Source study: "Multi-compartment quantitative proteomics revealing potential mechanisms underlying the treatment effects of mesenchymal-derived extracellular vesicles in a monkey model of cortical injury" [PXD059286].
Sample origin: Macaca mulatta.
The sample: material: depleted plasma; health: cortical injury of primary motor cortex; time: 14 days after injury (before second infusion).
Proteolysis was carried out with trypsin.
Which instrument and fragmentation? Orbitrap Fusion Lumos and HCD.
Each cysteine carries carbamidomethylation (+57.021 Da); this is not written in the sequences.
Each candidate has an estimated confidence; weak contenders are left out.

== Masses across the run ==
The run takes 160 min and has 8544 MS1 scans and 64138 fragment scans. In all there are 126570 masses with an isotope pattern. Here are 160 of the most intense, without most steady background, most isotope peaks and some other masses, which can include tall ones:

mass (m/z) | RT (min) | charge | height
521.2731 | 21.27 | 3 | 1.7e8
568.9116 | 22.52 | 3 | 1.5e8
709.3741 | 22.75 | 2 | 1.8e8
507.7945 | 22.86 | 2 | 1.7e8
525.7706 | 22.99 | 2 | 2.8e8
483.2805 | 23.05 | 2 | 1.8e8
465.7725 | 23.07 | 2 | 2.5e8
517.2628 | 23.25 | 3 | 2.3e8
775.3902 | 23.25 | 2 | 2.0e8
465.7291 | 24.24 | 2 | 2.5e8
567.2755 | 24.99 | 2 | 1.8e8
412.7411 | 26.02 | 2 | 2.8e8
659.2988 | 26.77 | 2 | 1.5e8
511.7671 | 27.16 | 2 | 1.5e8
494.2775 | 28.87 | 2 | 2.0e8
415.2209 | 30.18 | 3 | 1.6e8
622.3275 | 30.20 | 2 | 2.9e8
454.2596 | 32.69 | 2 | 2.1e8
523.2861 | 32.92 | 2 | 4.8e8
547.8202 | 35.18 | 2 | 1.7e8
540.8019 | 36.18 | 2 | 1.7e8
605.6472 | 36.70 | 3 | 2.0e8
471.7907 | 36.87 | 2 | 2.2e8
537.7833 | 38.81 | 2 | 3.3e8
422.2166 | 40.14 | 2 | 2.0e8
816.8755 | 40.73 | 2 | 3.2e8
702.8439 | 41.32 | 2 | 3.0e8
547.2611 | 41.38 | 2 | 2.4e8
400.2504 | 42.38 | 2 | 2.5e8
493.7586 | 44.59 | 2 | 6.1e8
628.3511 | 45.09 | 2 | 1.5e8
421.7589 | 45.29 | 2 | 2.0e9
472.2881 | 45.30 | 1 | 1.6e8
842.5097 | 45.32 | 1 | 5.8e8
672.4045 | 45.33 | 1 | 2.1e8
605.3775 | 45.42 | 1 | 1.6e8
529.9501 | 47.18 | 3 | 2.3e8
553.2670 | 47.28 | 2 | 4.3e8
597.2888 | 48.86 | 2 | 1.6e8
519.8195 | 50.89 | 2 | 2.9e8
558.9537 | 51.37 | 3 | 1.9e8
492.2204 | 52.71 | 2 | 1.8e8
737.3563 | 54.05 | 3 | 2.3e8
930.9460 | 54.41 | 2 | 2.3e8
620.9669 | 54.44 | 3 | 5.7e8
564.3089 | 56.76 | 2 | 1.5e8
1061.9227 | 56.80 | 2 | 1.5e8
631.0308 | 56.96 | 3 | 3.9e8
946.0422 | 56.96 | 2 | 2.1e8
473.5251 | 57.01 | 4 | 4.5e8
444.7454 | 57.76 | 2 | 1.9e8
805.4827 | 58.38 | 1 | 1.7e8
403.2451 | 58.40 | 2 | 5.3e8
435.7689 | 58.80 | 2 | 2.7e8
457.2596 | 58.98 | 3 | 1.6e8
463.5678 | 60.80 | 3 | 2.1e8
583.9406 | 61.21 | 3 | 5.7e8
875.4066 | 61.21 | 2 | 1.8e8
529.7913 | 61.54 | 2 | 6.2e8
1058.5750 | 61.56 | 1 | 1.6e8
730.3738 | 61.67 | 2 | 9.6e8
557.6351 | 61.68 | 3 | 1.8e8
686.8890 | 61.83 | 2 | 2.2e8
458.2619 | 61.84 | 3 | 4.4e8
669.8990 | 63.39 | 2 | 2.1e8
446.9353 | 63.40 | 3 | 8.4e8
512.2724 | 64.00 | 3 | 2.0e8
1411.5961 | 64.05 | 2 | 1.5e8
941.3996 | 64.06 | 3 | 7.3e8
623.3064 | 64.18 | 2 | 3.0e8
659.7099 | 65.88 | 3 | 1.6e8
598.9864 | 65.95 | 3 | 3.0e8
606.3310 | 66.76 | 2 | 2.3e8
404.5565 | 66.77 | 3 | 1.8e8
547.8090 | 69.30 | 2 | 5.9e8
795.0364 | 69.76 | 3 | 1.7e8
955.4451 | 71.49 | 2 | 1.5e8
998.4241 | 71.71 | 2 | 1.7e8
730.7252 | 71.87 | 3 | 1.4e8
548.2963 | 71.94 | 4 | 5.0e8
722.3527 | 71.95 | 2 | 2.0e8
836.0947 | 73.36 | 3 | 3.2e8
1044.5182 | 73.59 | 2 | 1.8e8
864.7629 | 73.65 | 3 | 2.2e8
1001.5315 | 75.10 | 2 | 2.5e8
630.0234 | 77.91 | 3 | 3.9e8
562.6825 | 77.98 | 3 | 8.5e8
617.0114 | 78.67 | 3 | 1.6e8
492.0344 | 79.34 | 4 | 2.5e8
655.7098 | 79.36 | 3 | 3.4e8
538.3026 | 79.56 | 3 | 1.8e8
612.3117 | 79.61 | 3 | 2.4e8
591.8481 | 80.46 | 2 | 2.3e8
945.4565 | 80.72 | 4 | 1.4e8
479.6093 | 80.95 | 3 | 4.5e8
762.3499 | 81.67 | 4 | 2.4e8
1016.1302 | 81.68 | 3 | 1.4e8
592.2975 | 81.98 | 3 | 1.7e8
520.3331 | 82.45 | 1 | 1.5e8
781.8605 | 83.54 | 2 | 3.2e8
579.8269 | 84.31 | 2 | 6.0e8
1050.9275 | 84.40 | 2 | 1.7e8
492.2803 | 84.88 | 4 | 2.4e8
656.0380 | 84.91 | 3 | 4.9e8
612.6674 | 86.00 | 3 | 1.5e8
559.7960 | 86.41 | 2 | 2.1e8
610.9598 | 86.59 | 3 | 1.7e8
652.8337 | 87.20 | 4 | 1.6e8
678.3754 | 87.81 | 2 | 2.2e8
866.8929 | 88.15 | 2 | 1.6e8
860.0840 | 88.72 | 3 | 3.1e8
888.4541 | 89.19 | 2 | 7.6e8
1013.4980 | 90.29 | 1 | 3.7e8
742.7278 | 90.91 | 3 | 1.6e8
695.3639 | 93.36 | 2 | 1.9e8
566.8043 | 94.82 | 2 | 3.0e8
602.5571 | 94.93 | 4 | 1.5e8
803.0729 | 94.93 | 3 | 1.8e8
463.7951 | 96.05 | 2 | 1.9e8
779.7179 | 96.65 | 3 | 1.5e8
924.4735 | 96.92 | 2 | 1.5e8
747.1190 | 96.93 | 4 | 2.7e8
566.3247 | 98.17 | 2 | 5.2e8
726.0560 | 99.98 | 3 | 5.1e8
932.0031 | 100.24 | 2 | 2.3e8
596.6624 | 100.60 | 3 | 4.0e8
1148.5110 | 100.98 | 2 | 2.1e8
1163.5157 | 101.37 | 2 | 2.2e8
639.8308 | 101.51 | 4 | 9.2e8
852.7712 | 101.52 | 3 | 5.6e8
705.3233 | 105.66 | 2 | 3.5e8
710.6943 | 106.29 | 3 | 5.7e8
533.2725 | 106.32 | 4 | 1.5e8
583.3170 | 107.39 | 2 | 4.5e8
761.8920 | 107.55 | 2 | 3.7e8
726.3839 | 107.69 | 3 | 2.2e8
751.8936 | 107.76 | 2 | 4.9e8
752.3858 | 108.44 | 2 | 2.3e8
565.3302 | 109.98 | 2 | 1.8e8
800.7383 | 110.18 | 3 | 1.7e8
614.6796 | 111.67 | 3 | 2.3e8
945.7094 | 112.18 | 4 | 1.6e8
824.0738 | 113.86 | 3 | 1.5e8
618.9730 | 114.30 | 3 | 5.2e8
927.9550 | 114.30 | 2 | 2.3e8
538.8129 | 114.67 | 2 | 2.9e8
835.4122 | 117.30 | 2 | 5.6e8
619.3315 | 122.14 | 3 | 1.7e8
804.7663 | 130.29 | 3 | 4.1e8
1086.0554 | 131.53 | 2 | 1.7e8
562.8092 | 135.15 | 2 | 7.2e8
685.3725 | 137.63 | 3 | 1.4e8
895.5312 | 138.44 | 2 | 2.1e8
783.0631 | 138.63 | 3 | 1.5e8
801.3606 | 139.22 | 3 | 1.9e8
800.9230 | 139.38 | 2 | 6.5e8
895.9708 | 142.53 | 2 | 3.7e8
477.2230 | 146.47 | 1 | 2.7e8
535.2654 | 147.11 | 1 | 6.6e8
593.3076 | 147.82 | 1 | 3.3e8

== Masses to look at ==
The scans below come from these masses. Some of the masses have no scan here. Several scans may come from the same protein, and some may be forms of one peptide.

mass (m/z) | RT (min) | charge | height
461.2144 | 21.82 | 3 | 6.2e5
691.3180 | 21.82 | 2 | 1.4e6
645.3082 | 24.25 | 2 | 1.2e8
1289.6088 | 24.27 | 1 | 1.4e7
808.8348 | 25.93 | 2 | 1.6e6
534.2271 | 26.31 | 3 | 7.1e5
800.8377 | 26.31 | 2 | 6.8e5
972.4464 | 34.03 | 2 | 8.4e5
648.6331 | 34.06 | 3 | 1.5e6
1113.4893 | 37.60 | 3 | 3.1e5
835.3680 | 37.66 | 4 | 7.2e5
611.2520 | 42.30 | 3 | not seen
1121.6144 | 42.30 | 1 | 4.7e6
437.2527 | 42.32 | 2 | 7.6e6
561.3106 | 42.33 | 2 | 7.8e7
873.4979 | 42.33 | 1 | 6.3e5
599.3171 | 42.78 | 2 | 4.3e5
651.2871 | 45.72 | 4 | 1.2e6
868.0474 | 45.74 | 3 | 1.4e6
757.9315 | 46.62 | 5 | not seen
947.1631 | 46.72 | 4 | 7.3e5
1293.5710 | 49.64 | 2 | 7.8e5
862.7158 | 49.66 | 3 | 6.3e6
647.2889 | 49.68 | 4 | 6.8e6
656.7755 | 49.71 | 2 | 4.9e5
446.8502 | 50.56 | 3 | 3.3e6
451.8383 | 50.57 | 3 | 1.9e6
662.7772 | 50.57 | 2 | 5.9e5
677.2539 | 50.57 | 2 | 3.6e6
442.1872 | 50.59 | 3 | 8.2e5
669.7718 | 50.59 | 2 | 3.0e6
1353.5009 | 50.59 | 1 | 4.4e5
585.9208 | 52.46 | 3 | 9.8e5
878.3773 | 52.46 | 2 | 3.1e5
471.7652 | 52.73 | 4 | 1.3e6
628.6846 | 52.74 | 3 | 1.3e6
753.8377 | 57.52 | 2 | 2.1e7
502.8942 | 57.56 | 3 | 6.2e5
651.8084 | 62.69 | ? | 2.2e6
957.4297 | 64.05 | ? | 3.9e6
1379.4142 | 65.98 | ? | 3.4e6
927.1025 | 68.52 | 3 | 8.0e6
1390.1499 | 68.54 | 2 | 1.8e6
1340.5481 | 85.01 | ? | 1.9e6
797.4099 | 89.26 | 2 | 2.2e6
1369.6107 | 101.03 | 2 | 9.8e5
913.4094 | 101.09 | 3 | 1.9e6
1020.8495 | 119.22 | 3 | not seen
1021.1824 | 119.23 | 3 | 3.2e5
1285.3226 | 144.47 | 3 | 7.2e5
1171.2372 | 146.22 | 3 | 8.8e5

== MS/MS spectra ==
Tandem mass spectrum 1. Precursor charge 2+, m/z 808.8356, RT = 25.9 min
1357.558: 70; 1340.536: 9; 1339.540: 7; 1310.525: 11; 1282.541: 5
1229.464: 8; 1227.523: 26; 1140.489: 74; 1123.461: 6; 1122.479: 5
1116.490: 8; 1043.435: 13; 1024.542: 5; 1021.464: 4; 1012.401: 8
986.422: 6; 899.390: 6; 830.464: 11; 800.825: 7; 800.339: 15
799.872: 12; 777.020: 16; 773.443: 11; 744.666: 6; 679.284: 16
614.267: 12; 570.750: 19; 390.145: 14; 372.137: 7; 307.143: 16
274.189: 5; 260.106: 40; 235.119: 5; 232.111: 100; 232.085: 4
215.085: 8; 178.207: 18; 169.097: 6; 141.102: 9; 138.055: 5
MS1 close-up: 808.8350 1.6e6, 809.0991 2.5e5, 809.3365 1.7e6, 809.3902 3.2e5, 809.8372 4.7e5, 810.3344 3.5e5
Candidate: unknown

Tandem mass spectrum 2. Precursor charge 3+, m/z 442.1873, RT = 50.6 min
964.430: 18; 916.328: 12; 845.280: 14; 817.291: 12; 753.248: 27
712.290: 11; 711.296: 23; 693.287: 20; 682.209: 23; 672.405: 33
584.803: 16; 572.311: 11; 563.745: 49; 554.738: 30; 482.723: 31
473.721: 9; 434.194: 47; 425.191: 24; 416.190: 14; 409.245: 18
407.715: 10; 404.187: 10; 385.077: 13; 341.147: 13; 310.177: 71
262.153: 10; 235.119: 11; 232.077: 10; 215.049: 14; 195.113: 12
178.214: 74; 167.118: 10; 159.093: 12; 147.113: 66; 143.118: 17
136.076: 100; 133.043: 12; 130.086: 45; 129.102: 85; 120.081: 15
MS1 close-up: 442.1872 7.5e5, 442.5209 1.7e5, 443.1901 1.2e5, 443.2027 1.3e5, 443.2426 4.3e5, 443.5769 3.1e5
Candidate: ACEPGVDYVYK plus an aluminium ion in place of three protons (+23.958 Da), site not determined
Estimated probability: 0.90
Lower-ranked matches: none
Ions assigned:
129.102  y1-H2O
130.086  y1-NH3
133.043  imm. C(cam)
136.076  imm. Y
147.113  y1
232.077  b2
310.177  y2
409.245  y3
425.191  y7-H2O^2
434.194  y7^2
473.721  y8-H2O^2
482.723  y8^2
572.311  y4
693.287  y5-H2O
711.296  y5
753.248  b7
964.430  y8

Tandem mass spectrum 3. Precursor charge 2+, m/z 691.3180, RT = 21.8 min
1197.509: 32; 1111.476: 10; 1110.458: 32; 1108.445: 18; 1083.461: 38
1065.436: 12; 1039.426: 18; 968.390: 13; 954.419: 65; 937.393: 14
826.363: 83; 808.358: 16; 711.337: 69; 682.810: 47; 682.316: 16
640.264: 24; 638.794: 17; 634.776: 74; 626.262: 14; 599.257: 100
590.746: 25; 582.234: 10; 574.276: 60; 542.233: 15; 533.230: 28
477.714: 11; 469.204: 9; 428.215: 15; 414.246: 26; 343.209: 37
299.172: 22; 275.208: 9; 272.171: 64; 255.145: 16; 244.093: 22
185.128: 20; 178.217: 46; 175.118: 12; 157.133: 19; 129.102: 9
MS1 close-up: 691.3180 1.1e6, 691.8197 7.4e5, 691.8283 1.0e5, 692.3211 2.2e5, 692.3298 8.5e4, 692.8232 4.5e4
Candidate: LANEQDHCAAPR
Estimated probability: 0.99
Lower-ranked matches: none
Ions assigned:
157.133  a2
175.118  y1
185.128  b2
244.093  internal NE
255.145  y2-NH3
272.171  y2
299.172  b3
343.209  y3
414.246  y4
428.215  b4
469.204  y8-NH3^2
477.714  y8^2
533.230  y9-H2O^2
542.233  y9^2
574.276  y5
590.746  y10-NH3^2
599.257  y10^2
626.262  y11-NH3^2
634.776  y11^2
682.316  parent-H2O^2
682.810  parent-NH3^2
711.337  y6
808.358  b7
826.363  y7
937.393  y8-NH3
954.419  y8
968.390  b8
1039.426  b9
1083.461  y9
1110.458  b10
1197.509  y10

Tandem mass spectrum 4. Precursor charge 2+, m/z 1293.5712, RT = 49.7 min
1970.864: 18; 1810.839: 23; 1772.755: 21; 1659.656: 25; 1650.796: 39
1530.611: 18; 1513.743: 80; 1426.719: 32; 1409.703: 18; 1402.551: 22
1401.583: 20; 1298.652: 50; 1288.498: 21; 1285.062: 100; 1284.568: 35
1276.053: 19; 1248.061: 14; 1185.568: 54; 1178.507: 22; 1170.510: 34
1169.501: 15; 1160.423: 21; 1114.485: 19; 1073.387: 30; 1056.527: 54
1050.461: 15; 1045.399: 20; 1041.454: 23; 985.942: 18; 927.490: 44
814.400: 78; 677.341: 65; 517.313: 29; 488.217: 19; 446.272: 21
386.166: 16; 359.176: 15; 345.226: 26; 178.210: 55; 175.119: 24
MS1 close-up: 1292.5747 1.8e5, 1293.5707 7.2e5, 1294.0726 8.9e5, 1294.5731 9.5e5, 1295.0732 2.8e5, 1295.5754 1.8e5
Candidate: MVQEQCCHSQLEELHCATGIR
Estimated probability: 0.99
Lower-ranked matches: none
Ions assigned:
175.119  y1
345.226  y3
359.176  b3
386.166  internal QEQ
446.272  y4
488.217  b4
517.313  y5
677.341  y6
814.400  y7
927.490  y8
985.942  y16^2
1041.454  y17-NH3^2
1045.399  a8
1056.527  y9
1073.387  b8
1114.485  y18^2
1160.423  b9
1169.501  y19-H2O^2
1178.507  y19^2
1185.568  y10
1284.568  parent-H2O^2
1285.062  parent-NH3^2
1288.498  b10
1298.652  y11
1401.583  b11
1409.703  y12-NH3
1426.719  y12
1513.743  y13
1530.611  b12
1650.796  y14
1659.656  b13
1772.755  b14
1810.839  y15
1970.864  y16

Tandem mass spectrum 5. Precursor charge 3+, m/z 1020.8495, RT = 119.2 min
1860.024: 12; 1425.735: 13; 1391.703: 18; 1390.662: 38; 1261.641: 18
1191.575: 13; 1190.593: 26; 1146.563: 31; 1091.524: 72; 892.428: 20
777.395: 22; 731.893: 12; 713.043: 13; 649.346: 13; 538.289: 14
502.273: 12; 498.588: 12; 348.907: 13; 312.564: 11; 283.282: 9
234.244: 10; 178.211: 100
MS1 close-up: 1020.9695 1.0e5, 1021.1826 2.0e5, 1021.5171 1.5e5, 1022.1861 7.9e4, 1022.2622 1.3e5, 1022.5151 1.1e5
Candidate: ALVQAQHPDWPVTQVEAVAQDQFQGAAR
Estimated probability: 0.90
Lower-ranked matches: none
Ions assigned:
502.273  y5
649.346  y6
777.395  y7
892.428  y8
1091.524  y10
1146.563  b10
1190.593  y11
1261.641  y12
1390.662  y13
1425.735  b13-H2O

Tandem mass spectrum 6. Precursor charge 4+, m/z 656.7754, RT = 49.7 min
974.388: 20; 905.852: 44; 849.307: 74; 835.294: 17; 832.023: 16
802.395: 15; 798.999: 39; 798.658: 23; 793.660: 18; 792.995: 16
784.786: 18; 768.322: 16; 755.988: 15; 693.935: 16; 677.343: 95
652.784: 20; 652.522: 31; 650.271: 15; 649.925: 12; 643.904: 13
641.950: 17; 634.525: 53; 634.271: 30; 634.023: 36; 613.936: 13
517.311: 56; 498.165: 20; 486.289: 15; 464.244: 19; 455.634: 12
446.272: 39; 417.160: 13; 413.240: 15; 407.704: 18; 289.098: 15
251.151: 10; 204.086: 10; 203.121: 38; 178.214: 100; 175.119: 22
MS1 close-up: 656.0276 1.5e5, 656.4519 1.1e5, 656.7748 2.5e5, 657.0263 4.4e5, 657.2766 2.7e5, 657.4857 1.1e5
Candidate: MVQEQCCHSQLEELHCATGIR and a calcium ion in place of two protons (+37.947 Da), position not fixed by the fragments
Estimated probability: 0.40
Lower-ranked matches: none
Ions assigned:
175.119  y1
203.121  a2
251.151  internal LH
289.098  internal QC
407.704  y7^2
446.272  y4
464.244  y8^2
517.311  y5
649.925  b15^3
652.522  parent-NH3^4
677.343  y6
755.988  y18^3
784.786  b12^2
798.658  y19^3
798.999  y19^3 M+1
849.307  b13^2
905.852  b14^2
974.388  b15^2

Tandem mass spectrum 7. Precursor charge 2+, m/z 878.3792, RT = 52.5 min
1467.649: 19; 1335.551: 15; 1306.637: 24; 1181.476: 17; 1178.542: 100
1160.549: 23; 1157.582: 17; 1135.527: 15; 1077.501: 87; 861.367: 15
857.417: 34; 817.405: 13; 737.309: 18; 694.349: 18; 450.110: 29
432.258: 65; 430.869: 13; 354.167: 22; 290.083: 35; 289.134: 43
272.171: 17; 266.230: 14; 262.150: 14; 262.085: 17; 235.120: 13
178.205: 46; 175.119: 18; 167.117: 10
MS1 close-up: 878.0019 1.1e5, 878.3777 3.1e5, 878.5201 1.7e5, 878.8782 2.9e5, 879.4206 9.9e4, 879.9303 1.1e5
Candidate: CECKTGYYFDGISR
Estimated probability: 0.99
Lower-ranked matches: none
Ions assigned:
175.119  y1
262.085  a2
262.150  y2
289.134  internal CK
290.083  b2
432.258  y4
450.110  b3
694.349  y6
857.417  y7
1077.501  y9
1160.549  y10-H2O
1178.542  y10
1306.637  y11

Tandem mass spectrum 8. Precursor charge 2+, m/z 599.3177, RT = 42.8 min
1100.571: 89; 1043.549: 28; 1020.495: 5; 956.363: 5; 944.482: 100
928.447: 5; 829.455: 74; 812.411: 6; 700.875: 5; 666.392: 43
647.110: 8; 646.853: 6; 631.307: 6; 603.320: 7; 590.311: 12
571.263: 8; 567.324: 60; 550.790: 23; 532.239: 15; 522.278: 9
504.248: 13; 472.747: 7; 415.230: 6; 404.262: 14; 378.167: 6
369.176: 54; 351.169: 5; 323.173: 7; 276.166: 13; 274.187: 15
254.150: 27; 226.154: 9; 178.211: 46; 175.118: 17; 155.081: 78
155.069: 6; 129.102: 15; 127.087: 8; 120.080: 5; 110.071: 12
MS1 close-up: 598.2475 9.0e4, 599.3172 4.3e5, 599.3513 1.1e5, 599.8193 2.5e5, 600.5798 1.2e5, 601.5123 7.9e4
Candidate: PGVDYVYKTR
Estimated probability: 0.99
Lower-ranked matches: none
Ions assigned:
127.087  a2
155.081  b2
175.118  y1
226.154  a3
254.150  b3
276.166  y2
351.169  b4-H2O
369.176  b4
378.167  internal VDY
404.262  y3
415.230  y6^2
472.747  y7^2
504.248  a5
522.278  y8^2
532.239  b5
550.790  y9^2
567.324  y4
590.311  parent-H2O^2
631.307  b6
666.392  y5
829.455  y6
944.482  y7
1043.549  y8
1100.571  y9

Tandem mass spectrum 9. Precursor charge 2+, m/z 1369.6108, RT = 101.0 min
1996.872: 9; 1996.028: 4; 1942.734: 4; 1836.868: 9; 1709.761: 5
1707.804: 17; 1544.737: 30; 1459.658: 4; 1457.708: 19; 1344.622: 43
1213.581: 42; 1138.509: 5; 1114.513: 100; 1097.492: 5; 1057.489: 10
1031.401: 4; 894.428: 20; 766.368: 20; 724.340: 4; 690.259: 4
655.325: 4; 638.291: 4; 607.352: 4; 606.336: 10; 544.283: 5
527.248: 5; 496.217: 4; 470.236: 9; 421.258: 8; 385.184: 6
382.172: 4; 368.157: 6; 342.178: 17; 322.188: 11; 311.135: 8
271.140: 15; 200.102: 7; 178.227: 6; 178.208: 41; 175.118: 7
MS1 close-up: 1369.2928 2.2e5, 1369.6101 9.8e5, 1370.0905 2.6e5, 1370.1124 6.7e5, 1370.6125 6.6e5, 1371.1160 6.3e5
Candidate: AAQAQGQSCEYSLMVGYQCGQVFR
Estimated probability: 0.99
Lower-ranked matches: none
Ions assigned:
175.118  y1
200.102  internal AQ
271.140  b3
322.188  y2
342.178  b4
385.184  internal QAQG
421.258  y3
470.236  b5
606.336  y5
638.291  b7-NH3
724.340  b8-H2O
766.368  y6
894.428  y7
1057.489  y8
1097.492  y9-NH3
1114.513  y9
1213.581  y10
1344.622  y11
1457.708  y12
1544.737  y13
1707.804  y14
1996.872  y16

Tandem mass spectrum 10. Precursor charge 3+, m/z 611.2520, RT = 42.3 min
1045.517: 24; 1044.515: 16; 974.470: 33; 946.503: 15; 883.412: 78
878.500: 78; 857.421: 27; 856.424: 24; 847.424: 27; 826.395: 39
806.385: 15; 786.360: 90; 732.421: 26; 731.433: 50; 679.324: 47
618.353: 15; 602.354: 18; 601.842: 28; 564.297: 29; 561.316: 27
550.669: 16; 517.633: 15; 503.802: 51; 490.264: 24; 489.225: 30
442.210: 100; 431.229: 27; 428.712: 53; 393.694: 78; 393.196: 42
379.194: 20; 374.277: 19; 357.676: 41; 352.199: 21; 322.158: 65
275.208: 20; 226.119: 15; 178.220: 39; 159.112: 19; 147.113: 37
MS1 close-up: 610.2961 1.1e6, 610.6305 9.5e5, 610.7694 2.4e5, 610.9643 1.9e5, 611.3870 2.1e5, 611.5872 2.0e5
Candidate: CVDVDECAPPAEPCGR
Estimated probability: 0.60
Lower-ranked matches: none
Ions assigned:
442.210  y8^2
489.225  y4
786.360  y7
883.412  y8
Another precursor seems to contribute: HRHPDAAAFFDTASTGK, charge 3, m/z 610.30; its peaks: y1 147.113, b3 431.229, y6 564.297, y7 679.324, y8 826.395

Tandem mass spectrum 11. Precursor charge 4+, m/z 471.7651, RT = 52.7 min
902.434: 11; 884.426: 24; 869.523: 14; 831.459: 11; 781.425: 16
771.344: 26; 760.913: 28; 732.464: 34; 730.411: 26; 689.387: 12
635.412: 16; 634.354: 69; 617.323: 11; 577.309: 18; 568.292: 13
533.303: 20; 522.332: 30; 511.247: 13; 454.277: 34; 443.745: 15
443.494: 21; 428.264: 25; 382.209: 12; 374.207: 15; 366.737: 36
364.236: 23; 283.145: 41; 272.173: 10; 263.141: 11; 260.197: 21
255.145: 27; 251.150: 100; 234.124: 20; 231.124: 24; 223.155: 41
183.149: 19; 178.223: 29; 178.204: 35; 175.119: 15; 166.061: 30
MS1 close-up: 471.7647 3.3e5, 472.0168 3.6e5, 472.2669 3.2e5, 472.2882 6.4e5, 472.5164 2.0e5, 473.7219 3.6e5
Candidate: IHIGSSYEKHPLYVLK
Estimated probability: 0.90
Lower-ranked matches: none
Ions assigned:
223.155  a2
251.150  b2
260.197  y2
364.236  b3
366.737  y6^2
374.207  internal PLY
443.494  y15^4
443.745  y15^4 M+1
522.332  y4
577.309  b6-H2O
635.412  y5
732.464  y6
760.913  y13^2
869.523  y7

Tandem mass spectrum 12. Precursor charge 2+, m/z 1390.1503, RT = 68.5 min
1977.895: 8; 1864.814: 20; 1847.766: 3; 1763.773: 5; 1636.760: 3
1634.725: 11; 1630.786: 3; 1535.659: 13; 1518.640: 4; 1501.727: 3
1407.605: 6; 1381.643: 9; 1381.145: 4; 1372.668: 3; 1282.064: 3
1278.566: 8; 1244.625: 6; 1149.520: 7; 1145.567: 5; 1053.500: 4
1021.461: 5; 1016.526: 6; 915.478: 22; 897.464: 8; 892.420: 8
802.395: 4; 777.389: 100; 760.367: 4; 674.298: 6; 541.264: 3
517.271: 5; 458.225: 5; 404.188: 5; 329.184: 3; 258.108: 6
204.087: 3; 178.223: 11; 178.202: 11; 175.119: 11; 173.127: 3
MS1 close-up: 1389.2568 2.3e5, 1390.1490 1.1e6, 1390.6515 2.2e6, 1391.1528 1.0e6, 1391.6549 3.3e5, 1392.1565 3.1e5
Candidate: SLQETDKITEVQEEQEDPYLNDR
Estimated probability: 0.99
Lower-ranked matches: none
Ions assigned:
173.127  a2
175.119  y1
258.108  internal QE
329.184  b3
404.188  y3
458.225  b4
517.271  y4
541.264  b5-H2O
674.298  b6
760.367  y6-NH3
777.389  y6
802.395  b7
892.420  y7
897.464  b8-H2O
915.478  b8
1016.526  b9
1021.461  y8
1053.500  y17^2
1145.567  b10
1149.520  y9
1244.625  b11
1278.566  y10
1381.145  parent-H2O^2
1381.643  parent-NH3^2
1407.605  y11
1501.727  b13
1518.640  y12-NH3
1535.659  y12
1630.786  b14
1634.725  y13
1763.773  y14
1847.766  y15-NH3
1864.814  y15
1977.895  y16

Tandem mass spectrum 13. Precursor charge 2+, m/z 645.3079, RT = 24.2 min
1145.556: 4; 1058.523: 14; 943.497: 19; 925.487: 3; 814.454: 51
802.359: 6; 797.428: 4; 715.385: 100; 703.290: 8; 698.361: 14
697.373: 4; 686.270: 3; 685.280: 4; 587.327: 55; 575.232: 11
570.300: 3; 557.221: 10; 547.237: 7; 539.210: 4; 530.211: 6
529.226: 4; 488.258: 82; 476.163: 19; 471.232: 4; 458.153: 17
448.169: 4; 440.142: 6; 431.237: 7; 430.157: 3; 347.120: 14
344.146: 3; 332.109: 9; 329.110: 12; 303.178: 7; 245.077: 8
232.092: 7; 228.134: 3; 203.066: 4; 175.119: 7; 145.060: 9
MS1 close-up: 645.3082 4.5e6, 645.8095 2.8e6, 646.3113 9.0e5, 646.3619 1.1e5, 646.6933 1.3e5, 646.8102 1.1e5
Candidate: SGSDEVQVGQQR
Estimated probability: 0.99
Lower-ranked matches: none
Ions assigned:
145.060  b2
175.119  y1
203.066  internal SD
228.134  internal VQ
232.092  b3
245.077  internal DE
303.178  y2
329.110  b4-H2O
332.109  internal SDE
344.146  internal DEV
347.120  b4
431.237  y3
448.169  a5
458.153  b5-H2O
471.232  y4-NH3
476.163  b5
488.258  y4
547.237  a6
557.221  b6-H2O
570.300  y5-NH3
575.232  b6
587.327  y5
685.280  b7-H2O
686.270  b7-NH3
698.361  y6-NH3
703.290  b7
715.385  y6
797.428  y7-NH3
802.359  b8
814.454  y7
925.487  y8-H2O
943.497  y8
1058.523  y9
1145.556  y10

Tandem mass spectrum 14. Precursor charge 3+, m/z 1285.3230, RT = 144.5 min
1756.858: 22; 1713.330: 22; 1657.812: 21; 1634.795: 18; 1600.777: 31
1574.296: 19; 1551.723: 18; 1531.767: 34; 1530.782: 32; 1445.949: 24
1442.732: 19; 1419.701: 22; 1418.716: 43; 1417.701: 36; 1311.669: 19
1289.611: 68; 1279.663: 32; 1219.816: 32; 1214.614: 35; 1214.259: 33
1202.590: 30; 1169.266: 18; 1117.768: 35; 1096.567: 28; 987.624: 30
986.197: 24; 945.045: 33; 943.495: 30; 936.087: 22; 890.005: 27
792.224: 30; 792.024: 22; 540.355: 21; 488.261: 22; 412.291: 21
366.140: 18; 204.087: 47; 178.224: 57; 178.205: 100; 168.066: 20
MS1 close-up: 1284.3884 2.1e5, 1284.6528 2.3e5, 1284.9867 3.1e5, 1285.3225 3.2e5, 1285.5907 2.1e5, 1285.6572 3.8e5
Candidate: LVKAQLSNDFDEYIMAIEQIIKSGSDEVQVGQQR at M+2
Estimated probability: 0.50
Lower-ranked matches: LVKAQLSN[Deamidated]DFDEYIMAIEQIIKSGSDEVQVGQQR at M+1 [0.05]
Ions assigned for the leading candidate:
412.291  b4
488.261  y4
540.355  b5
943.495  y8
1202.590  y11
1214.614  b11-NH3
1289.611  y12
1417.701  y13
1418.716  y13 M+1
1530.782  y14

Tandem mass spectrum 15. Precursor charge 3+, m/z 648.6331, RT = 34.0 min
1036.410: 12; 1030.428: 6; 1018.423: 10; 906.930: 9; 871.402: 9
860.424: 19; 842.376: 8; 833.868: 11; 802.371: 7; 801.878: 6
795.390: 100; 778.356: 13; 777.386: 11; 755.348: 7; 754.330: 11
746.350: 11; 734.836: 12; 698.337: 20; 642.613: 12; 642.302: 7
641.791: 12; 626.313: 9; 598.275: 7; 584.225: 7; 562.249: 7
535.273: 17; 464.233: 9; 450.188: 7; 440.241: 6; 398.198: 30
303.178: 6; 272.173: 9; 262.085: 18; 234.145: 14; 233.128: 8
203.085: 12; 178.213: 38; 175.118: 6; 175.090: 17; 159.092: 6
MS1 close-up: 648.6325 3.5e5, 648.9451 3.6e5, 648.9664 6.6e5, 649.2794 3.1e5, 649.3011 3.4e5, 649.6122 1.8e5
Candidate: MATNQKDCSLPYATESK
Estimated probability: 0.99
Lower-ranked matches: none
Ions assigned:
175.090  a2
203.085  b2
234.145  y2
398.198  y7^2
464.233  y4
535.273  y5
562.249  internal PYATE
698.337  y6
755.348  y13-NH3^2
777.386  y7-H2O
778.356  y7-NH3
795.390  y7
871.402  y15^2
906.930  y16^2
1036.410  b9

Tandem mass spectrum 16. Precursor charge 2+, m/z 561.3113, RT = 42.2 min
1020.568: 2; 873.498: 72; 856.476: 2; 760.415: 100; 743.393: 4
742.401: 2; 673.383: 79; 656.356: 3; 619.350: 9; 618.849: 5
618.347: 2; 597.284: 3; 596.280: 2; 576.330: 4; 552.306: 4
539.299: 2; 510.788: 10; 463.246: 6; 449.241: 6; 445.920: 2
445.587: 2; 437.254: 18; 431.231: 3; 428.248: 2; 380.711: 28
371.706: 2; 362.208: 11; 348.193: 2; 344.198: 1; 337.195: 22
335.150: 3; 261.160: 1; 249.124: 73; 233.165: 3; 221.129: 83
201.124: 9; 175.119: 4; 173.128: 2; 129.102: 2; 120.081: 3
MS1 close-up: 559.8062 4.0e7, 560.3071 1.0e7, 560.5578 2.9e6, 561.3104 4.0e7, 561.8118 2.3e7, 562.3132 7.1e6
Candidate: TFISPIKCR
Estimated probability: 0.99
Lower-ranked matches: none
Ions assigned:
120.081  imm. F
173.128  internal IS-CO
175.119  y1
201.124  internal IS
221.129  a2
233.165  internal FI-CO
249.124  b2
261.160  internal FI
335.150  y2
337.195  y5^2
344.198  b3-H2O
348.193  internal FIS
362.208  b3
371.706  y6-H2O^2
380.711  y6^2
428.248  y7-H2O^2
431.231  b4-H2O
437.254  y7^2
449.241  b4
463.246  y3
510.788  y8^2
552.306  parent-H2O^2
576.330  y4
656.356  y5-NH3
673.383  y5
742.401  y6-H2O
743.393  y6-NH3
760.415  y6
856.476  y7-NH3
873.498  y7
1020.568  y8

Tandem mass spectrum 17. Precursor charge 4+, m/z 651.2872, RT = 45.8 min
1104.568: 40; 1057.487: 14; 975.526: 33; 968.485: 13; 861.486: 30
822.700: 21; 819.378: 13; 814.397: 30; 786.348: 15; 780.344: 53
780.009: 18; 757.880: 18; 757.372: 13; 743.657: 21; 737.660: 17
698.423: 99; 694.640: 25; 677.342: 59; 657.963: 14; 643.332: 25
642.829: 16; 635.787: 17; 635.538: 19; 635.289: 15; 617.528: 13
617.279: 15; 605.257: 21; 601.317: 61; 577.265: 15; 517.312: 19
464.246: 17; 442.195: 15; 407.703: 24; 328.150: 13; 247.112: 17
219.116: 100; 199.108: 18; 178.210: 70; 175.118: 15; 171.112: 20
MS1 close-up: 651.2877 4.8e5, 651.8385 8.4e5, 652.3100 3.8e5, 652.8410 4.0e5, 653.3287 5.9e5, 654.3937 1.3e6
Compared with scan 4, the neutral mass is about 15.99 Da heavier. Recurring here: scan 4's y1, y5, y6 and y7.
Candidate: M[Oxidation]VQEQCCHSQLEELHCATGIR
Estimated probability: 0.90
Lower-ranked matches: none
Ions assigned:
175.118  y1
219.116  a2
247.112  b2
407.703  y7^2
464.246  y8^2
517.312  y5
635.289  parent-CH4SO^4
635.538  parent-CH4SO^4 M+1
635.787  parent-CH4SO^4 M+2
677.342  y6
757.372  y13^2
757.880  y13^2 M+1
814.397  y7
Another precursor seems to contribute: TPENYPNAGLVK, charge 2, m/z 651.84; its peaks: b2 199.108, b3 328.150, b4 442.195, b5 605.257, y7 698.423, y8 861.486, y9 975.526, y10 1104.568

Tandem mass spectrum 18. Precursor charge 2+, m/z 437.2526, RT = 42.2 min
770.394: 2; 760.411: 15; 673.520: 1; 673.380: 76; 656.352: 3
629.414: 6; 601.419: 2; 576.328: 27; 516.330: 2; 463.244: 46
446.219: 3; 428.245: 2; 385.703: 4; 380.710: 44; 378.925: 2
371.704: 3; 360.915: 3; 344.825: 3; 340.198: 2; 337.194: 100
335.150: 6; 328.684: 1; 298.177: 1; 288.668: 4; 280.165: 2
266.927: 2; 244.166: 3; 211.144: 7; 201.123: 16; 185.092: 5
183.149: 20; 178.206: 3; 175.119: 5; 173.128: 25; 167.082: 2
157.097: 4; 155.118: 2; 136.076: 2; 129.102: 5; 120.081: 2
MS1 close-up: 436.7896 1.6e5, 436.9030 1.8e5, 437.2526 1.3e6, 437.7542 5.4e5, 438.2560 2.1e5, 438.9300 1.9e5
Against scan 16, this peptide measures about 248.12 Da lighter. The two peak together, so the shorter may have broken off the longer in the ion source. Shared peaks include scan 16's y1, y2, y3, y4, y5, y5^2, y6 and y6^2. Shifted by that mass: scan 16's b4 to 201.123 (b2 here).
Candidate: ISPIKCR
Estimated probability: 0.99
Lower-ranked matches: none
Ions assigned:
157.097  internal SP-CO
167.082  internal SP-H2O
173.128  a2
175.119  y1
183.149  internal PI-CO
185.092  internal SP
201.123  b2
211.144  internal PI
280.165  b3-H2O
288.668  y4^2
298.177  b3
328.684  y5-NH3^2
335.150  y2
337.194  y5^2
371.704  y6-H2O^2
380.710  y6^2
428.245  parent-H2O^2
446.219  y3-NH3
463.244  y3
576.328  y4
656.352  y5-NH3
673.380  y5
760.411  y6

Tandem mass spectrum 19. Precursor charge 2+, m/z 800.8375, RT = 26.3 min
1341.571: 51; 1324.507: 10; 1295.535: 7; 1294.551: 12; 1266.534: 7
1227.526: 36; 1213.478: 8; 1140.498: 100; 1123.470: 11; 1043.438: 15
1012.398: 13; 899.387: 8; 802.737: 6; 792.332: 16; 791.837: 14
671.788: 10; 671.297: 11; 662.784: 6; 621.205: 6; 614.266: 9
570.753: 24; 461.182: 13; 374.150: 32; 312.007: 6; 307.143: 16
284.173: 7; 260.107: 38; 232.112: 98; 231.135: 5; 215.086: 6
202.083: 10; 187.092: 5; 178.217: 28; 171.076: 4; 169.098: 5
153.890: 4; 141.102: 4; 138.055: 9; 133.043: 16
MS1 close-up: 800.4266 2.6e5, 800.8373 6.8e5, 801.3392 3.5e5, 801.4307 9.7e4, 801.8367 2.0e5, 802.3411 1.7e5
Candidate: CVNSPGSFRCECK
Estimated probability: 0.99
Lower-ranked matches: none
Ions assigned:
133.043  a1
202.083  internal NS
232.112  a2
260.107  b2
307.143  y2
374.150  b3
461.182  b4
570.753  y9^2
614.266  y10^2
791.837  parent-H2O^2
792.332  parent-NH3^2
899.387  y6
1043.438  y8
1123.470  y9-NH3
1140.498  y9
1227.526  y10
1341.571  y11

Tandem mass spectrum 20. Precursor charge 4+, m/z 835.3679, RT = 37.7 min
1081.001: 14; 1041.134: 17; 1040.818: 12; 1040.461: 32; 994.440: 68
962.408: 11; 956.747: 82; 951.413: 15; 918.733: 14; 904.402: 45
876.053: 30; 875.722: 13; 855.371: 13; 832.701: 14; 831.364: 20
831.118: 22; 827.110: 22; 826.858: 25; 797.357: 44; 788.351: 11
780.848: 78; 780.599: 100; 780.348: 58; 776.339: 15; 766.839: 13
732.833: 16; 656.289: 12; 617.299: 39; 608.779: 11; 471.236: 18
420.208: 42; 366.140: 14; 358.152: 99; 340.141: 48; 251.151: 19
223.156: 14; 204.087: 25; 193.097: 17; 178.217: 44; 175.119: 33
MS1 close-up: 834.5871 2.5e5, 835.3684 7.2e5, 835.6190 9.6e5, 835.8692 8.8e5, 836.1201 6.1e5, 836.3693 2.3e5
Candidate: GYHLNEEGTRCVDVDECAPPAEPCGRGHR
Estimated probability: 0.90
Lower-ranked matches: none
Ions assigned:
175.119  y1
193.097  a2
223.156  internal HL-CO
251.151  internal HL
340.141  b3-H2O
358.152  b3
420.208  y7^2
471.236  b4
617.299  y11^2
732.833  y13^2
780.348  y27^4
780.599  y27^4 M+1
780.848  y27^4 M+2
788.351  y14-H2O^2
797.357  y14^2
831.118  parent-NH3^4
831.364  parent-NH3^4 M+1
832.701  y22^3
875.722  y23^3
876.053  y23^3 M+1
904.402  y16^2
918.733  y24^3
951.413  y8-NH3
956.747  y25^3
994.440  y26^3

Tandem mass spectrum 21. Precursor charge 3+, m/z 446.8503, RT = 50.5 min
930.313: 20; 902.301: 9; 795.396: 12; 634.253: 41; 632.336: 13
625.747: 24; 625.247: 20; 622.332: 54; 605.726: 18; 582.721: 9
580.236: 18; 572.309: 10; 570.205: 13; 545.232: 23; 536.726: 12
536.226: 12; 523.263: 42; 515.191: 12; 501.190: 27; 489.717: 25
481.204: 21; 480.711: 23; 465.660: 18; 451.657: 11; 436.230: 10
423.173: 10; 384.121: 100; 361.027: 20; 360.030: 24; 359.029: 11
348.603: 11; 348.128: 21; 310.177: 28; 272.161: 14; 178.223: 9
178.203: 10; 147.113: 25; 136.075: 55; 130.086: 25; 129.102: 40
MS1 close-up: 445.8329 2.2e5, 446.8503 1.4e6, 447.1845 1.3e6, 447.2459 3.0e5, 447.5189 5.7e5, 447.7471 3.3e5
Compared with scan 2, this peptide measures about 13.99 Da heavier. Recurring here: that scan's y1, y2 and y4. Moved by the same mass, divided by the ion's charge: scan 2's y8^2 to 489.717.
Candidate: ACEPGVDYVYK, carrying a calcium ion in place of two protons (+37.947 Da) at an undetermined site
Estimated probability: 0.90
Lower-ranked matches: none
Ions assigned:
129.102  y1-H2O
130.086  y1-NH3
136.075  imm. Y
147.113  y1
310.177  y2
423.173  y10^3
480.711  y8-H2O^2
481.204  y8-NH3^2
489.717  y8^2
515.191  b5
545.232  y9-H2O^2
572.309  y4
625.247  y10-H2O^2
625.747  y10-H2O^2 M+1
634.253  y10^2

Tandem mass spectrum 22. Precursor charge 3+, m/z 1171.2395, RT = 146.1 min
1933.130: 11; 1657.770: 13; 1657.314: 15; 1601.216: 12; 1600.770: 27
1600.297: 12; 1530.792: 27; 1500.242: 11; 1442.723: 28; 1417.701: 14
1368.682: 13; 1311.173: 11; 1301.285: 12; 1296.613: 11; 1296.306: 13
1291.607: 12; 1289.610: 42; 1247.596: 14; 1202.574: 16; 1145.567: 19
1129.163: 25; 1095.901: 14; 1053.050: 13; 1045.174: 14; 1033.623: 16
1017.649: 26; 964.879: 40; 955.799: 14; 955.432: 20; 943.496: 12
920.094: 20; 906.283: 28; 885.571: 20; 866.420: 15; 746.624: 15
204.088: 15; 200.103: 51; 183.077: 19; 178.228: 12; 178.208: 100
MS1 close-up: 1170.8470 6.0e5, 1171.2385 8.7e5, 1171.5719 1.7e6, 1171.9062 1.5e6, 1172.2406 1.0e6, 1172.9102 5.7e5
Candidate: AQLSNDFDEYIMAIEQIIKSGSDEVQVGQQR
Estimated probability: 0.90
Lower-ranked matches: none
Ions assigned:
183.077  b2-NH3
200.103  b2
943.496  y8
1145.567  y10
1202.574  y11
1289.610  y12
1311.173  y23^2
1368.682  y24^2
1417.701  y13
1530.792  y14

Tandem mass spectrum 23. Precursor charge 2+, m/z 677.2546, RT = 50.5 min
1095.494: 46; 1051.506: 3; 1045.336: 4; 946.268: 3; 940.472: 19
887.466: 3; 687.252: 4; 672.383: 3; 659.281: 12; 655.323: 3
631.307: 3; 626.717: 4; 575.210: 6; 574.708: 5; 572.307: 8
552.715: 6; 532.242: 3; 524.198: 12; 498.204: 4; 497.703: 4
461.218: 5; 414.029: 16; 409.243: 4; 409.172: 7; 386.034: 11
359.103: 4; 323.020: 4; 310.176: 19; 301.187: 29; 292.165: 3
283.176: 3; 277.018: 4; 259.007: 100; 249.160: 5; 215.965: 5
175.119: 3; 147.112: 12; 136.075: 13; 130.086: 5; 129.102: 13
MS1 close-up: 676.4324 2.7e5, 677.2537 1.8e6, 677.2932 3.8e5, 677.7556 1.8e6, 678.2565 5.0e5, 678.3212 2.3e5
Compared with scan 21, the neutral mass is about 14.97 Da heavier. The peaks in common include scan 21's y1, y2 and y4.
Candidate: ACEPGVDYVYK plus an iron(III) ion in place of three protons (+52.911 Da), site not determined
Estimated probability: 0.90
Lower-ranked matches: none
Ions assigned:
129.102  y1-H2O
130.086  y1-NH3
136.075  imm. Y
147.112  y1
292.165  y2-H2O
310.176  y2
386.034  a3
409.243  y3
414.029  b3
532.242  internal PGVDY
552.715  y9-H2O^2
572.307  y4
631.307  internal PGVDYV
940.472  y8

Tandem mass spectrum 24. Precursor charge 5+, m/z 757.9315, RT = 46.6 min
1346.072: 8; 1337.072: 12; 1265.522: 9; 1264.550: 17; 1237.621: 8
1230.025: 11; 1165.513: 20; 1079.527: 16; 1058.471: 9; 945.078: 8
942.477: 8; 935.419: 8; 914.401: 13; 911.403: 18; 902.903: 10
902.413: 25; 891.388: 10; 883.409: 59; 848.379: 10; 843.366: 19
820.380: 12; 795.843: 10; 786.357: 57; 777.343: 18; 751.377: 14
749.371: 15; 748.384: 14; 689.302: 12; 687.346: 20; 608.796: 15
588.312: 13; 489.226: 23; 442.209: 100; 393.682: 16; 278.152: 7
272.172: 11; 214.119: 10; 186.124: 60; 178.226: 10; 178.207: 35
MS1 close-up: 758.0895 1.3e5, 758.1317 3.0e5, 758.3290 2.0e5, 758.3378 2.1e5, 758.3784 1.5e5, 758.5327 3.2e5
Candidate: NVPNCGRGYHLNEEGTRCVDVDECAPPAEPCGR
Estimated probability: 0.60
Lower-ranked matches: none
Ions assigned:
186.124  a2
214.119  b2
393.682  y7^2
442.209  y8^2
489.226  y4
689.302  y6
786.357  y7
848.379  b22^3
883.409  y8
891.388  b23^3

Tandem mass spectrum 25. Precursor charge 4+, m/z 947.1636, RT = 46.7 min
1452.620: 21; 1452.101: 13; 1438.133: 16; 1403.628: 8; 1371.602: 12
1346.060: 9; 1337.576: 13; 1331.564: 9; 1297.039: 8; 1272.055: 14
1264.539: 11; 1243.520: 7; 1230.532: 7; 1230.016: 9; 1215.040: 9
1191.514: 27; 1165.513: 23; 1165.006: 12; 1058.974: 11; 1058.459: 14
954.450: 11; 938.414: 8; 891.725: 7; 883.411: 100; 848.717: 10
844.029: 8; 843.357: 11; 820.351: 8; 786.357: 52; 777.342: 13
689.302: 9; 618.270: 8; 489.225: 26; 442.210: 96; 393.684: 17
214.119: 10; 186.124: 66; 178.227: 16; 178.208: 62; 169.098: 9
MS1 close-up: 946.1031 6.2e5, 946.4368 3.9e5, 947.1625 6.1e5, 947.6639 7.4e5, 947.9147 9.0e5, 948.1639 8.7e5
Candidate: NVPNCGRGYHLNEEGTRCVDVDECAPPAEPCGR
Estimated probability: 0.90
Lower-ranked matches: none
Ions assigned:
169.098  internal AP
186.124  a2
214.119  b2
393.684  y7^2
442.210  y8^2
489.225  y4
618.270  y5
689.302  y6
786.357  y7
883.411  y8
954.450  y9
1165.006  b20^2
1165.513  b20^2 M+1
1191.514  y31^3
1243.520  y11
1272.055  b22^2
1452.101  b25^2

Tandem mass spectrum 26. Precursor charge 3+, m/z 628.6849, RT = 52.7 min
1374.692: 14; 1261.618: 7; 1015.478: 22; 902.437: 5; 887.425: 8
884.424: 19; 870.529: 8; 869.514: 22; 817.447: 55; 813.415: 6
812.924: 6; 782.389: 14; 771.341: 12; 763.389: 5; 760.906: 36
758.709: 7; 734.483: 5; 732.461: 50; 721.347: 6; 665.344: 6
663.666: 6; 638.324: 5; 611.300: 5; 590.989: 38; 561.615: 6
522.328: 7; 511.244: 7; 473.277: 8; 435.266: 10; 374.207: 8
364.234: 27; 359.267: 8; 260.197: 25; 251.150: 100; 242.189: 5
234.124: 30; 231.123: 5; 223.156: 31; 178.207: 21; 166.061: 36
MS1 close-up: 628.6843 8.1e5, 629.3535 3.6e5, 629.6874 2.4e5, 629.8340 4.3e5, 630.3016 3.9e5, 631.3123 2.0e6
The same neutral mass as scan 11, in a different charge state and at about the same time. The peaks in common include that scan's b2, b3, y2, y4, y6, y7 and y13^2.
Candidate: IHIGSSYEKHPLYVLK
Estimated probability: 0.99
Lower-ranked matches: none
Ions assigned:
223.156  a2
251.150  b2
260.197  y2
359.267  y3
364.234  b3
374.207  internal PLY
435.266  y7^2
473.277  internal PLYV
522.328  y4
590.989  y15^3
732.461  y6
760.906  y13^2
763.389  b13^2
812.924  b14^2
817.447  y14^2
869.514  y7
887.425  b8

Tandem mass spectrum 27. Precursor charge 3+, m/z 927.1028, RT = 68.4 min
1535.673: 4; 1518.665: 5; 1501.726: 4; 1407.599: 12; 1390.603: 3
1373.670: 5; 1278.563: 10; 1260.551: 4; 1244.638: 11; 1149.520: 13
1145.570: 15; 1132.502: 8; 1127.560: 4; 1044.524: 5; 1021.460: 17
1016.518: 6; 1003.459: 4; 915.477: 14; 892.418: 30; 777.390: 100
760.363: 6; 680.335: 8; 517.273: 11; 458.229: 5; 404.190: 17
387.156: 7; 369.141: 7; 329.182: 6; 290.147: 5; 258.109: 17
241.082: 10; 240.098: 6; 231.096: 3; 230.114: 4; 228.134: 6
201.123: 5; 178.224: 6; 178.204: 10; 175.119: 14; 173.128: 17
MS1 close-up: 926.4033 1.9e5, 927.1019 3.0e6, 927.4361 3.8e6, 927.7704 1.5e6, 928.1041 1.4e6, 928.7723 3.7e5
The same neutral mass as scan 12, at another charge and at about the same time. Recurring here: that scan's y4, y6, y7, y8, y9, y10, y11 and y12.
Candidate: SLQETDKITEVQEEQEDPYLNDR
Estimated probability: 0.99
Lower-ranked matches: none
Ions assigned:
173.128  a2
175.119  y1
201.123  b2
228.134  internal VQ
230.114  internal QE-CO
231.096  internal ET
240.098  internal QE-H2O
258.109  internal QE
290.147  y2
329.182  b3
404.190  y3
458.229  b4
517.273  y4
680.335  y5
760.363  y6-NH3
777.390  y6
892.418  y7
915.477  b8
1003.459  y8-H2O
1016.518  b9
1021.460  y8
1127.560  b10-H2O
1132.502  y9-NH3
1145.570  b10
1149.520  y9
1244.638  b11
1260.551  y10-H2O
1278.563  y10
1407.599  y11
1501.726  b13
1535.673  y12

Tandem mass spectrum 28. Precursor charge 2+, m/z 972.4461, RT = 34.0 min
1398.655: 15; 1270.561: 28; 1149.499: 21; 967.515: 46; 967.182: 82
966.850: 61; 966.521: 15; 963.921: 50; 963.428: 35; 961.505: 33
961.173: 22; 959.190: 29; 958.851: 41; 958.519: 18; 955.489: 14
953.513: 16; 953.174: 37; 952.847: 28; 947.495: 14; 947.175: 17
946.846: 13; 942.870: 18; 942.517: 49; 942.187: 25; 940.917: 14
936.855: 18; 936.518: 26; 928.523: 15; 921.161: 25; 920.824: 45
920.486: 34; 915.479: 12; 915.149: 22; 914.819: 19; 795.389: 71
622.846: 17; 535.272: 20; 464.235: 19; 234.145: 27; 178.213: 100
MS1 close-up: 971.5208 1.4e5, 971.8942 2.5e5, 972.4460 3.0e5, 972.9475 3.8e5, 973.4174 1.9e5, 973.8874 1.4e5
Same neutral mass as scan 15, in a different charge state and at about the same time. Recurring here: that scan's y2, y4, y5 and y7.
Candidate: MATNQKDCSLPYATESK
Estimated probability: 0.90
Lower-ranked matches: none
Ions assigned:
234.145  y2
464.235  y4
535.272  y5
795.389  y7
1149.499  b10
1270.561  y11
1398.655  y12

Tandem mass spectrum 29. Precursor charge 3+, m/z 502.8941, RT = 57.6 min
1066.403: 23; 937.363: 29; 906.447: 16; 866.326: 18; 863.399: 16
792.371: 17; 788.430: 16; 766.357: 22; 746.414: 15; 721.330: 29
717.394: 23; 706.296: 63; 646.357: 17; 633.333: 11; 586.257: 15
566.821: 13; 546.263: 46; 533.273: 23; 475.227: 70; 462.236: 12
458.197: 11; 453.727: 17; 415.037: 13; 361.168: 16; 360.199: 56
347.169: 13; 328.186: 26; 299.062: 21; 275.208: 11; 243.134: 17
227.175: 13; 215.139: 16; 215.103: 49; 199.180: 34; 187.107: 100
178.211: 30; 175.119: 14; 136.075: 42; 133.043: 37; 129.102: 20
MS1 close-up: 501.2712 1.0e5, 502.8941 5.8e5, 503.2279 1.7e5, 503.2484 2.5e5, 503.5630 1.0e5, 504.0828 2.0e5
Candidate: DVLLEACCADGQR
Estimated probability: 0.99
Lower-ranked matches: none
Ions assigned:
133.043  imm. C(cam)
175.119  y1
187.107  a2
199.180  internal LL-CO
215.103  b2
215.139  internal LE-CO
227.175  internal LL
243.134  internal LE
328.186  b3
360.199  y3
458.197  y4-NH3
475.227  y4
546.263  y5
706.296  y6
866.326  y7
937.363  y8
1066.403  y9

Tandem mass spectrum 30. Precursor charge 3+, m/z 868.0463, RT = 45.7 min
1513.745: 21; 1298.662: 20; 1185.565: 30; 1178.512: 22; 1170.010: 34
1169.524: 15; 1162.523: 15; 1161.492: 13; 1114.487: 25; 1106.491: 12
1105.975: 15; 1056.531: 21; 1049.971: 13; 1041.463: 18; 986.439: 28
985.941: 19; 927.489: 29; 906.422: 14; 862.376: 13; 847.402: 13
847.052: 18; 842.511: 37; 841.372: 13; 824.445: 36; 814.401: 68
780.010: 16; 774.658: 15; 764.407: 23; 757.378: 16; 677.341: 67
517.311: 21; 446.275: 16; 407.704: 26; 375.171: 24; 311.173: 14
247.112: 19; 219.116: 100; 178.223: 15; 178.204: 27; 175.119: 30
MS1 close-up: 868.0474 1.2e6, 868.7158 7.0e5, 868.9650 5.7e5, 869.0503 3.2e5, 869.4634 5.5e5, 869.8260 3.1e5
Same neutral mass as scan 17, in a different charge state and at about the same time. Recurring here: that scan's b2, y1, y5, y6, y7, y7^2 and y13^2.
Candidate: M[Oxidation]VQEQCCHSQLEELHCATGIR
Estimated probability: 0.99
Lower-ranked matches: none
Ions assigned:
175.119  y1
219.116  a2
247.112  b2
311.173  b3-CH4SO
375.171  b3
407.704  y7^2
446.275  y4
517.311  y5
677.341  y6
757.378  y13^2
814.401  y7
862.376  parent-NH3^3
927.489  y8
985.941  y16^2
986.439  y16^2 M+1
1041.463  y17-NH3^2
1049.971  y17^2
1056.531  y9
1105.975  y18-NH3^2
1114.487  y18^2
1169.524  y19-H2O^2
1170.010  y19-NH3^2
1178.512  y19^2
1185.565  y10
1298.662  y11
1513.745  y13

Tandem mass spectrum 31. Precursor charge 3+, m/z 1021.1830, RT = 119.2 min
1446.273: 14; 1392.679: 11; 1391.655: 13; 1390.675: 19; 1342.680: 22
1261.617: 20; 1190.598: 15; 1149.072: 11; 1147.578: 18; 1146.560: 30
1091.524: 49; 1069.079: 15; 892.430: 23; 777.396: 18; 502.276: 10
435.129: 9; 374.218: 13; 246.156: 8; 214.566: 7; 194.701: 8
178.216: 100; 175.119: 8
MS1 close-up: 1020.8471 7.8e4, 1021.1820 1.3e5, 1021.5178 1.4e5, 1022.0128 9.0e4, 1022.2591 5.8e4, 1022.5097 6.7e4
Candidate: ALVQAQHPDWPVTQVEAVAQDQFQGAAR at M+1
Estimated probability: 0.90
Lower-ranked matches: none
Ions assigned:
175.119  y1
246.156  y2
374.218  y4
502.276  y5
777.396  y7
892.430  y8
1091.524  y10
1146.560  b10
1190.598  y11
1261.617  y12
1342.680  b12
1390.675  y13

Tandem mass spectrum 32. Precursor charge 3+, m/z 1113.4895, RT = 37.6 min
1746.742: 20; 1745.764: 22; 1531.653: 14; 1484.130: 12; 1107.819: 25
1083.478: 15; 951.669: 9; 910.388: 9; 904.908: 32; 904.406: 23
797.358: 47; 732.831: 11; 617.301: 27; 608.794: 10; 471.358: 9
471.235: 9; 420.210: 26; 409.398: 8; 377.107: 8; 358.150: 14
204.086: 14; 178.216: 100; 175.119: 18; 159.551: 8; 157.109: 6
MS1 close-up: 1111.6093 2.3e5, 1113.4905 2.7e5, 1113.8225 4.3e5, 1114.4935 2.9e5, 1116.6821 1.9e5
The same neutral mass as scan 20, in a different charge state and at about the same time. The peaks in common include scan 20's b3, b4, y1, y7^2, y11^2, y13^2, y14^2 and y16^2.
Candidate: GYHLNEEGTRCVDVDECAPPAEPCGRGHR
Estimated probability: 0.90
Lower-ranked matches: none
Ions assigned:
157.109  y1-H2O
175.119  y1
358.150  b3
420.210  y7^2
471.235  b4
608.794  y11-NH3^2
617.301  y11^2
732.831  y13^2
797.358  y14^2
904.406  y16^2
904.908  y16^2 M+1
1107.819  parent-NH3^3
1531.653  b13
1745.764  b15

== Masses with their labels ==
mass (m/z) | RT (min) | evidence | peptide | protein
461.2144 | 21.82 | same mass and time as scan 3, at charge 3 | LANEQDHCAAPR | FBLN1
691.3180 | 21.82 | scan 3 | LANEQDHCAAPR | FBLN1
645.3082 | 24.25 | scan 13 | SGSDEVQVGQQR | Complement C3 (H9EXI6)
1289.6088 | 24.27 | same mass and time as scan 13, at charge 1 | SGSDEVQVGQQR | Complement C3 (H9EXI6)
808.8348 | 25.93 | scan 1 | unlabelled | -
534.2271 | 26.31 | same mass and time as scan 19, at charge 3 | CVNSPGSFRCECK | FBLN1
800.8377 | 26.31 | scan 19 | CVNSPGSFRCECK | FBLN1
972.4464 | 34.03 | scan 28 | MATNQKDCSLPYATESK | FBLN1
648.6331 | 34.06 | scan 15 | MATNQKDCSLPYATESK | FBLN1
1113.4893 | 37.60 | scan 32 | GYHLNEEGTRCVDVDECAPPAEPCGRGHR | FBLN1
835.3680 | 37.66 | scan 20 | GYHLNEEGTRCVDVDECAPPAEPCGRGHR | FBLN1
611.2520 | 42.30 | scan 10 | CVDVDECAPPAEPCGR (uncertain) | FBLN1, if the peptide is right
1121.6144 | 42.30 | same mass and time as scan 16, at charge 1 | TFISPIKCR | Complement C3 (H9EXI6)
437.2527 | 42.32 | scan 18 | ISPIKCR | Complement C3 (H9EXI6)
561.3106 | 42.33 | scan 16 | TFISPIKCR | Complement C3 (H9EXI6)
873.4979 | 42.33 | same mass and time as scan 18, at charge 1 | ISPIKCR | Complement C3 (H9EXI6)
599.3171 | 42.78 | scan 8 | PGVDYVYKTR | Complement C3 (H9EXI6)
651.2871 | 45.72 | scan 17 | M[Oxidation]VQEQCCHSQLEELHCATGIR | FBLN1
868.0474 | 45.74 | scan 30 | M[Oxidation]VQEQCCHSQLEELHCATGIR | FBLN1
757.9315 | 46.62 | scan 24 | NVPNCGRGYHLNEEGTRCVDVDECAPPAEPCGR (uncertain) | FBLN1, if the peptide is right
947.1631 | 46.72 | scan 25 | NVPNCGRGYHLNEEGTRCVDVDECAPPAEPCGR | FBLN1
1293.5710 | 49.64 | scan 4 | MVQEQCCHSQLEELHCATGIR | FBLN1
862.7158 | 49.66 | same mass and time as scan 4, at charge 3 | MVQEQCCHSQLEELHCATGIR | FBLN1
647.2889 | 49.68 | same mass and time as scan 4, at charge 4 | MVQEQCCHSQLEELHCATGIR | FBLN1
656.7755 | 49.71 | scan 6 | MVQEQCCHSQLEELHCATGIR, carrying a calcium ion in place of two protons (+37.947 Da) at an undetermined site (only a guess) | FBLN1, if the peptide is right
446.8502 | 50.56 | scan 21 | ACEPGVDYVYK with a calcium ion in place of two protons (+37.947 Da); the site is not settled | Complement C3 (H9EXI6)
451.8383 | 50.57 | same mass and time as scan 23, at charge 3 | ACEPGVDYVYK, carrying an iron(III) ion in place of three protons (+52.911 Da) at an undetermined site | Complement C3 (H9EXI6)
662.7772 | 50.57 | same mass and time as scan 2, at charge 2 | ACEPGVDYVYK with an aluminium ion in place of three protons (+23.958 Da); the site is not settled | Complement C3 (H9EXI6)
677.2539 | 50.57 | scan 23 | ACEPGVDYVYK plus an iron(III) ion in place of three protons (+52.911 Da), site not determined | Complement C3 (H9EXI6)
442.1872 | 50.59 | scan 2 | ACEPGVDYVYK and an aluminium ion in place of three protons (+23.958 Da), position not fixed by the fragments | Complement C3 (H9EXI6)
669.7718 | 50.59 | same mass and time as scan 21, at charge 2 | ACEPGVDYVYK and a calcium ion in place of two protons (+37.947 Da), position not fixed by the fragments | Complement C3 (H9EXI6)
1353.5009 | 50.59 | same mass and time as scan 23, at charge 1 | ACEPGVDYVYK and an iron(III) ion in place of three protons (+52.911 Da), position not fixed by the fragments | Complement C3 (H9EXI6)
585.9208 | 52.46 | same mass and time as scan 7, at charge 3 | CECKTGYYFDGISR | FBLN1
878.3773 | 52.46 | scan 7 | CECKTGYYFDGISR | FBLN1
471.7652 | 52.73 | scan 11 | IHIGSSYEKHPLYVLK | ZC3H13
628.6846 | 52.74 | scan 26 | IHIGSSYEKHPLYVLK | ZC3H13
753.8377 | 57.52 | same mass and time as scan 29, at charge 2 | DVLLEACCADGQR | FBLN1
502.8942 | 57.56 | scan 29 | DVLLEACCADGQR | FBLN1
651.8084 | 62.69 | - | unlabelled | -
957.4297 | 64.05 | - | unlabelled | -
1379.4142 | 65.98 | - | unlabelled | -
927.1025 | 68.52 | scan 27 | SLQETDKITEVQEEQEDPYLNDR | FBLN1
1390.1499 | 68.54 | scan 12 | SLQETDKITEVQEEQEDPYLNDR | FBLN1
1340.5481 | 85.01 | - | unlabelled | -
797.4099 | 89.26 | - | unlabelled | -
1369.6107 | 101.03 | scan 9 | AAQAQGQSCEYSLMVGYQCGQVFR | FBLN1
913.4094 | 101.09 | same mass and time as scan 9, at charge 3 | AAQAQGQSCEYSLMVGYQCGQVFR | FBLN1
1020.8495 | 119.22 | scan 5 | ALVQAQHPDWPVTQVEAVAQDQFQGAAR | HYAL1
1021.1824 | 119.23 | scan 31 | ALVQAQHPDWPVTQVEAVAQDQFQGAAR at M+1 | HYAL1
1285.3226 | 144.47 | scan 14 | LVKAQLSNDFDEYIMAIEQIIKSGSDEVQVGQQR at M+2 (uncertain) | Complement C3 (H9EXI6), if the peptide is right
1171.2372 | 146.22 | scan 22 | AQLSNDFDEYIMAIEQIIKSGSDEVQVGQQR | Complement C3 (H9EXI6)

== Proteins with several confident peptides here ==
- Scans 2, 8, 13, 16, 18, 21, 22 and 23: 6 peptides of Complement C3 (C3, H9EXI6). These scans cover residues 1536-1548 and 1552-1591 of its 1663 residues. Scan 14 may belong here too.
- Scans 3, 4, 7, 9, 12, 15, 17, 19, 20, 25, 27, 28, 29, 30 and 32: 10 peptides of Fibulin-1 (FBLN1, F6PLV7). These scans cover residues 30-59, 63-95, 118-141, 157-179 and 337-395 of its 703 residues. Scans 6, 10 and 24 may belong here too.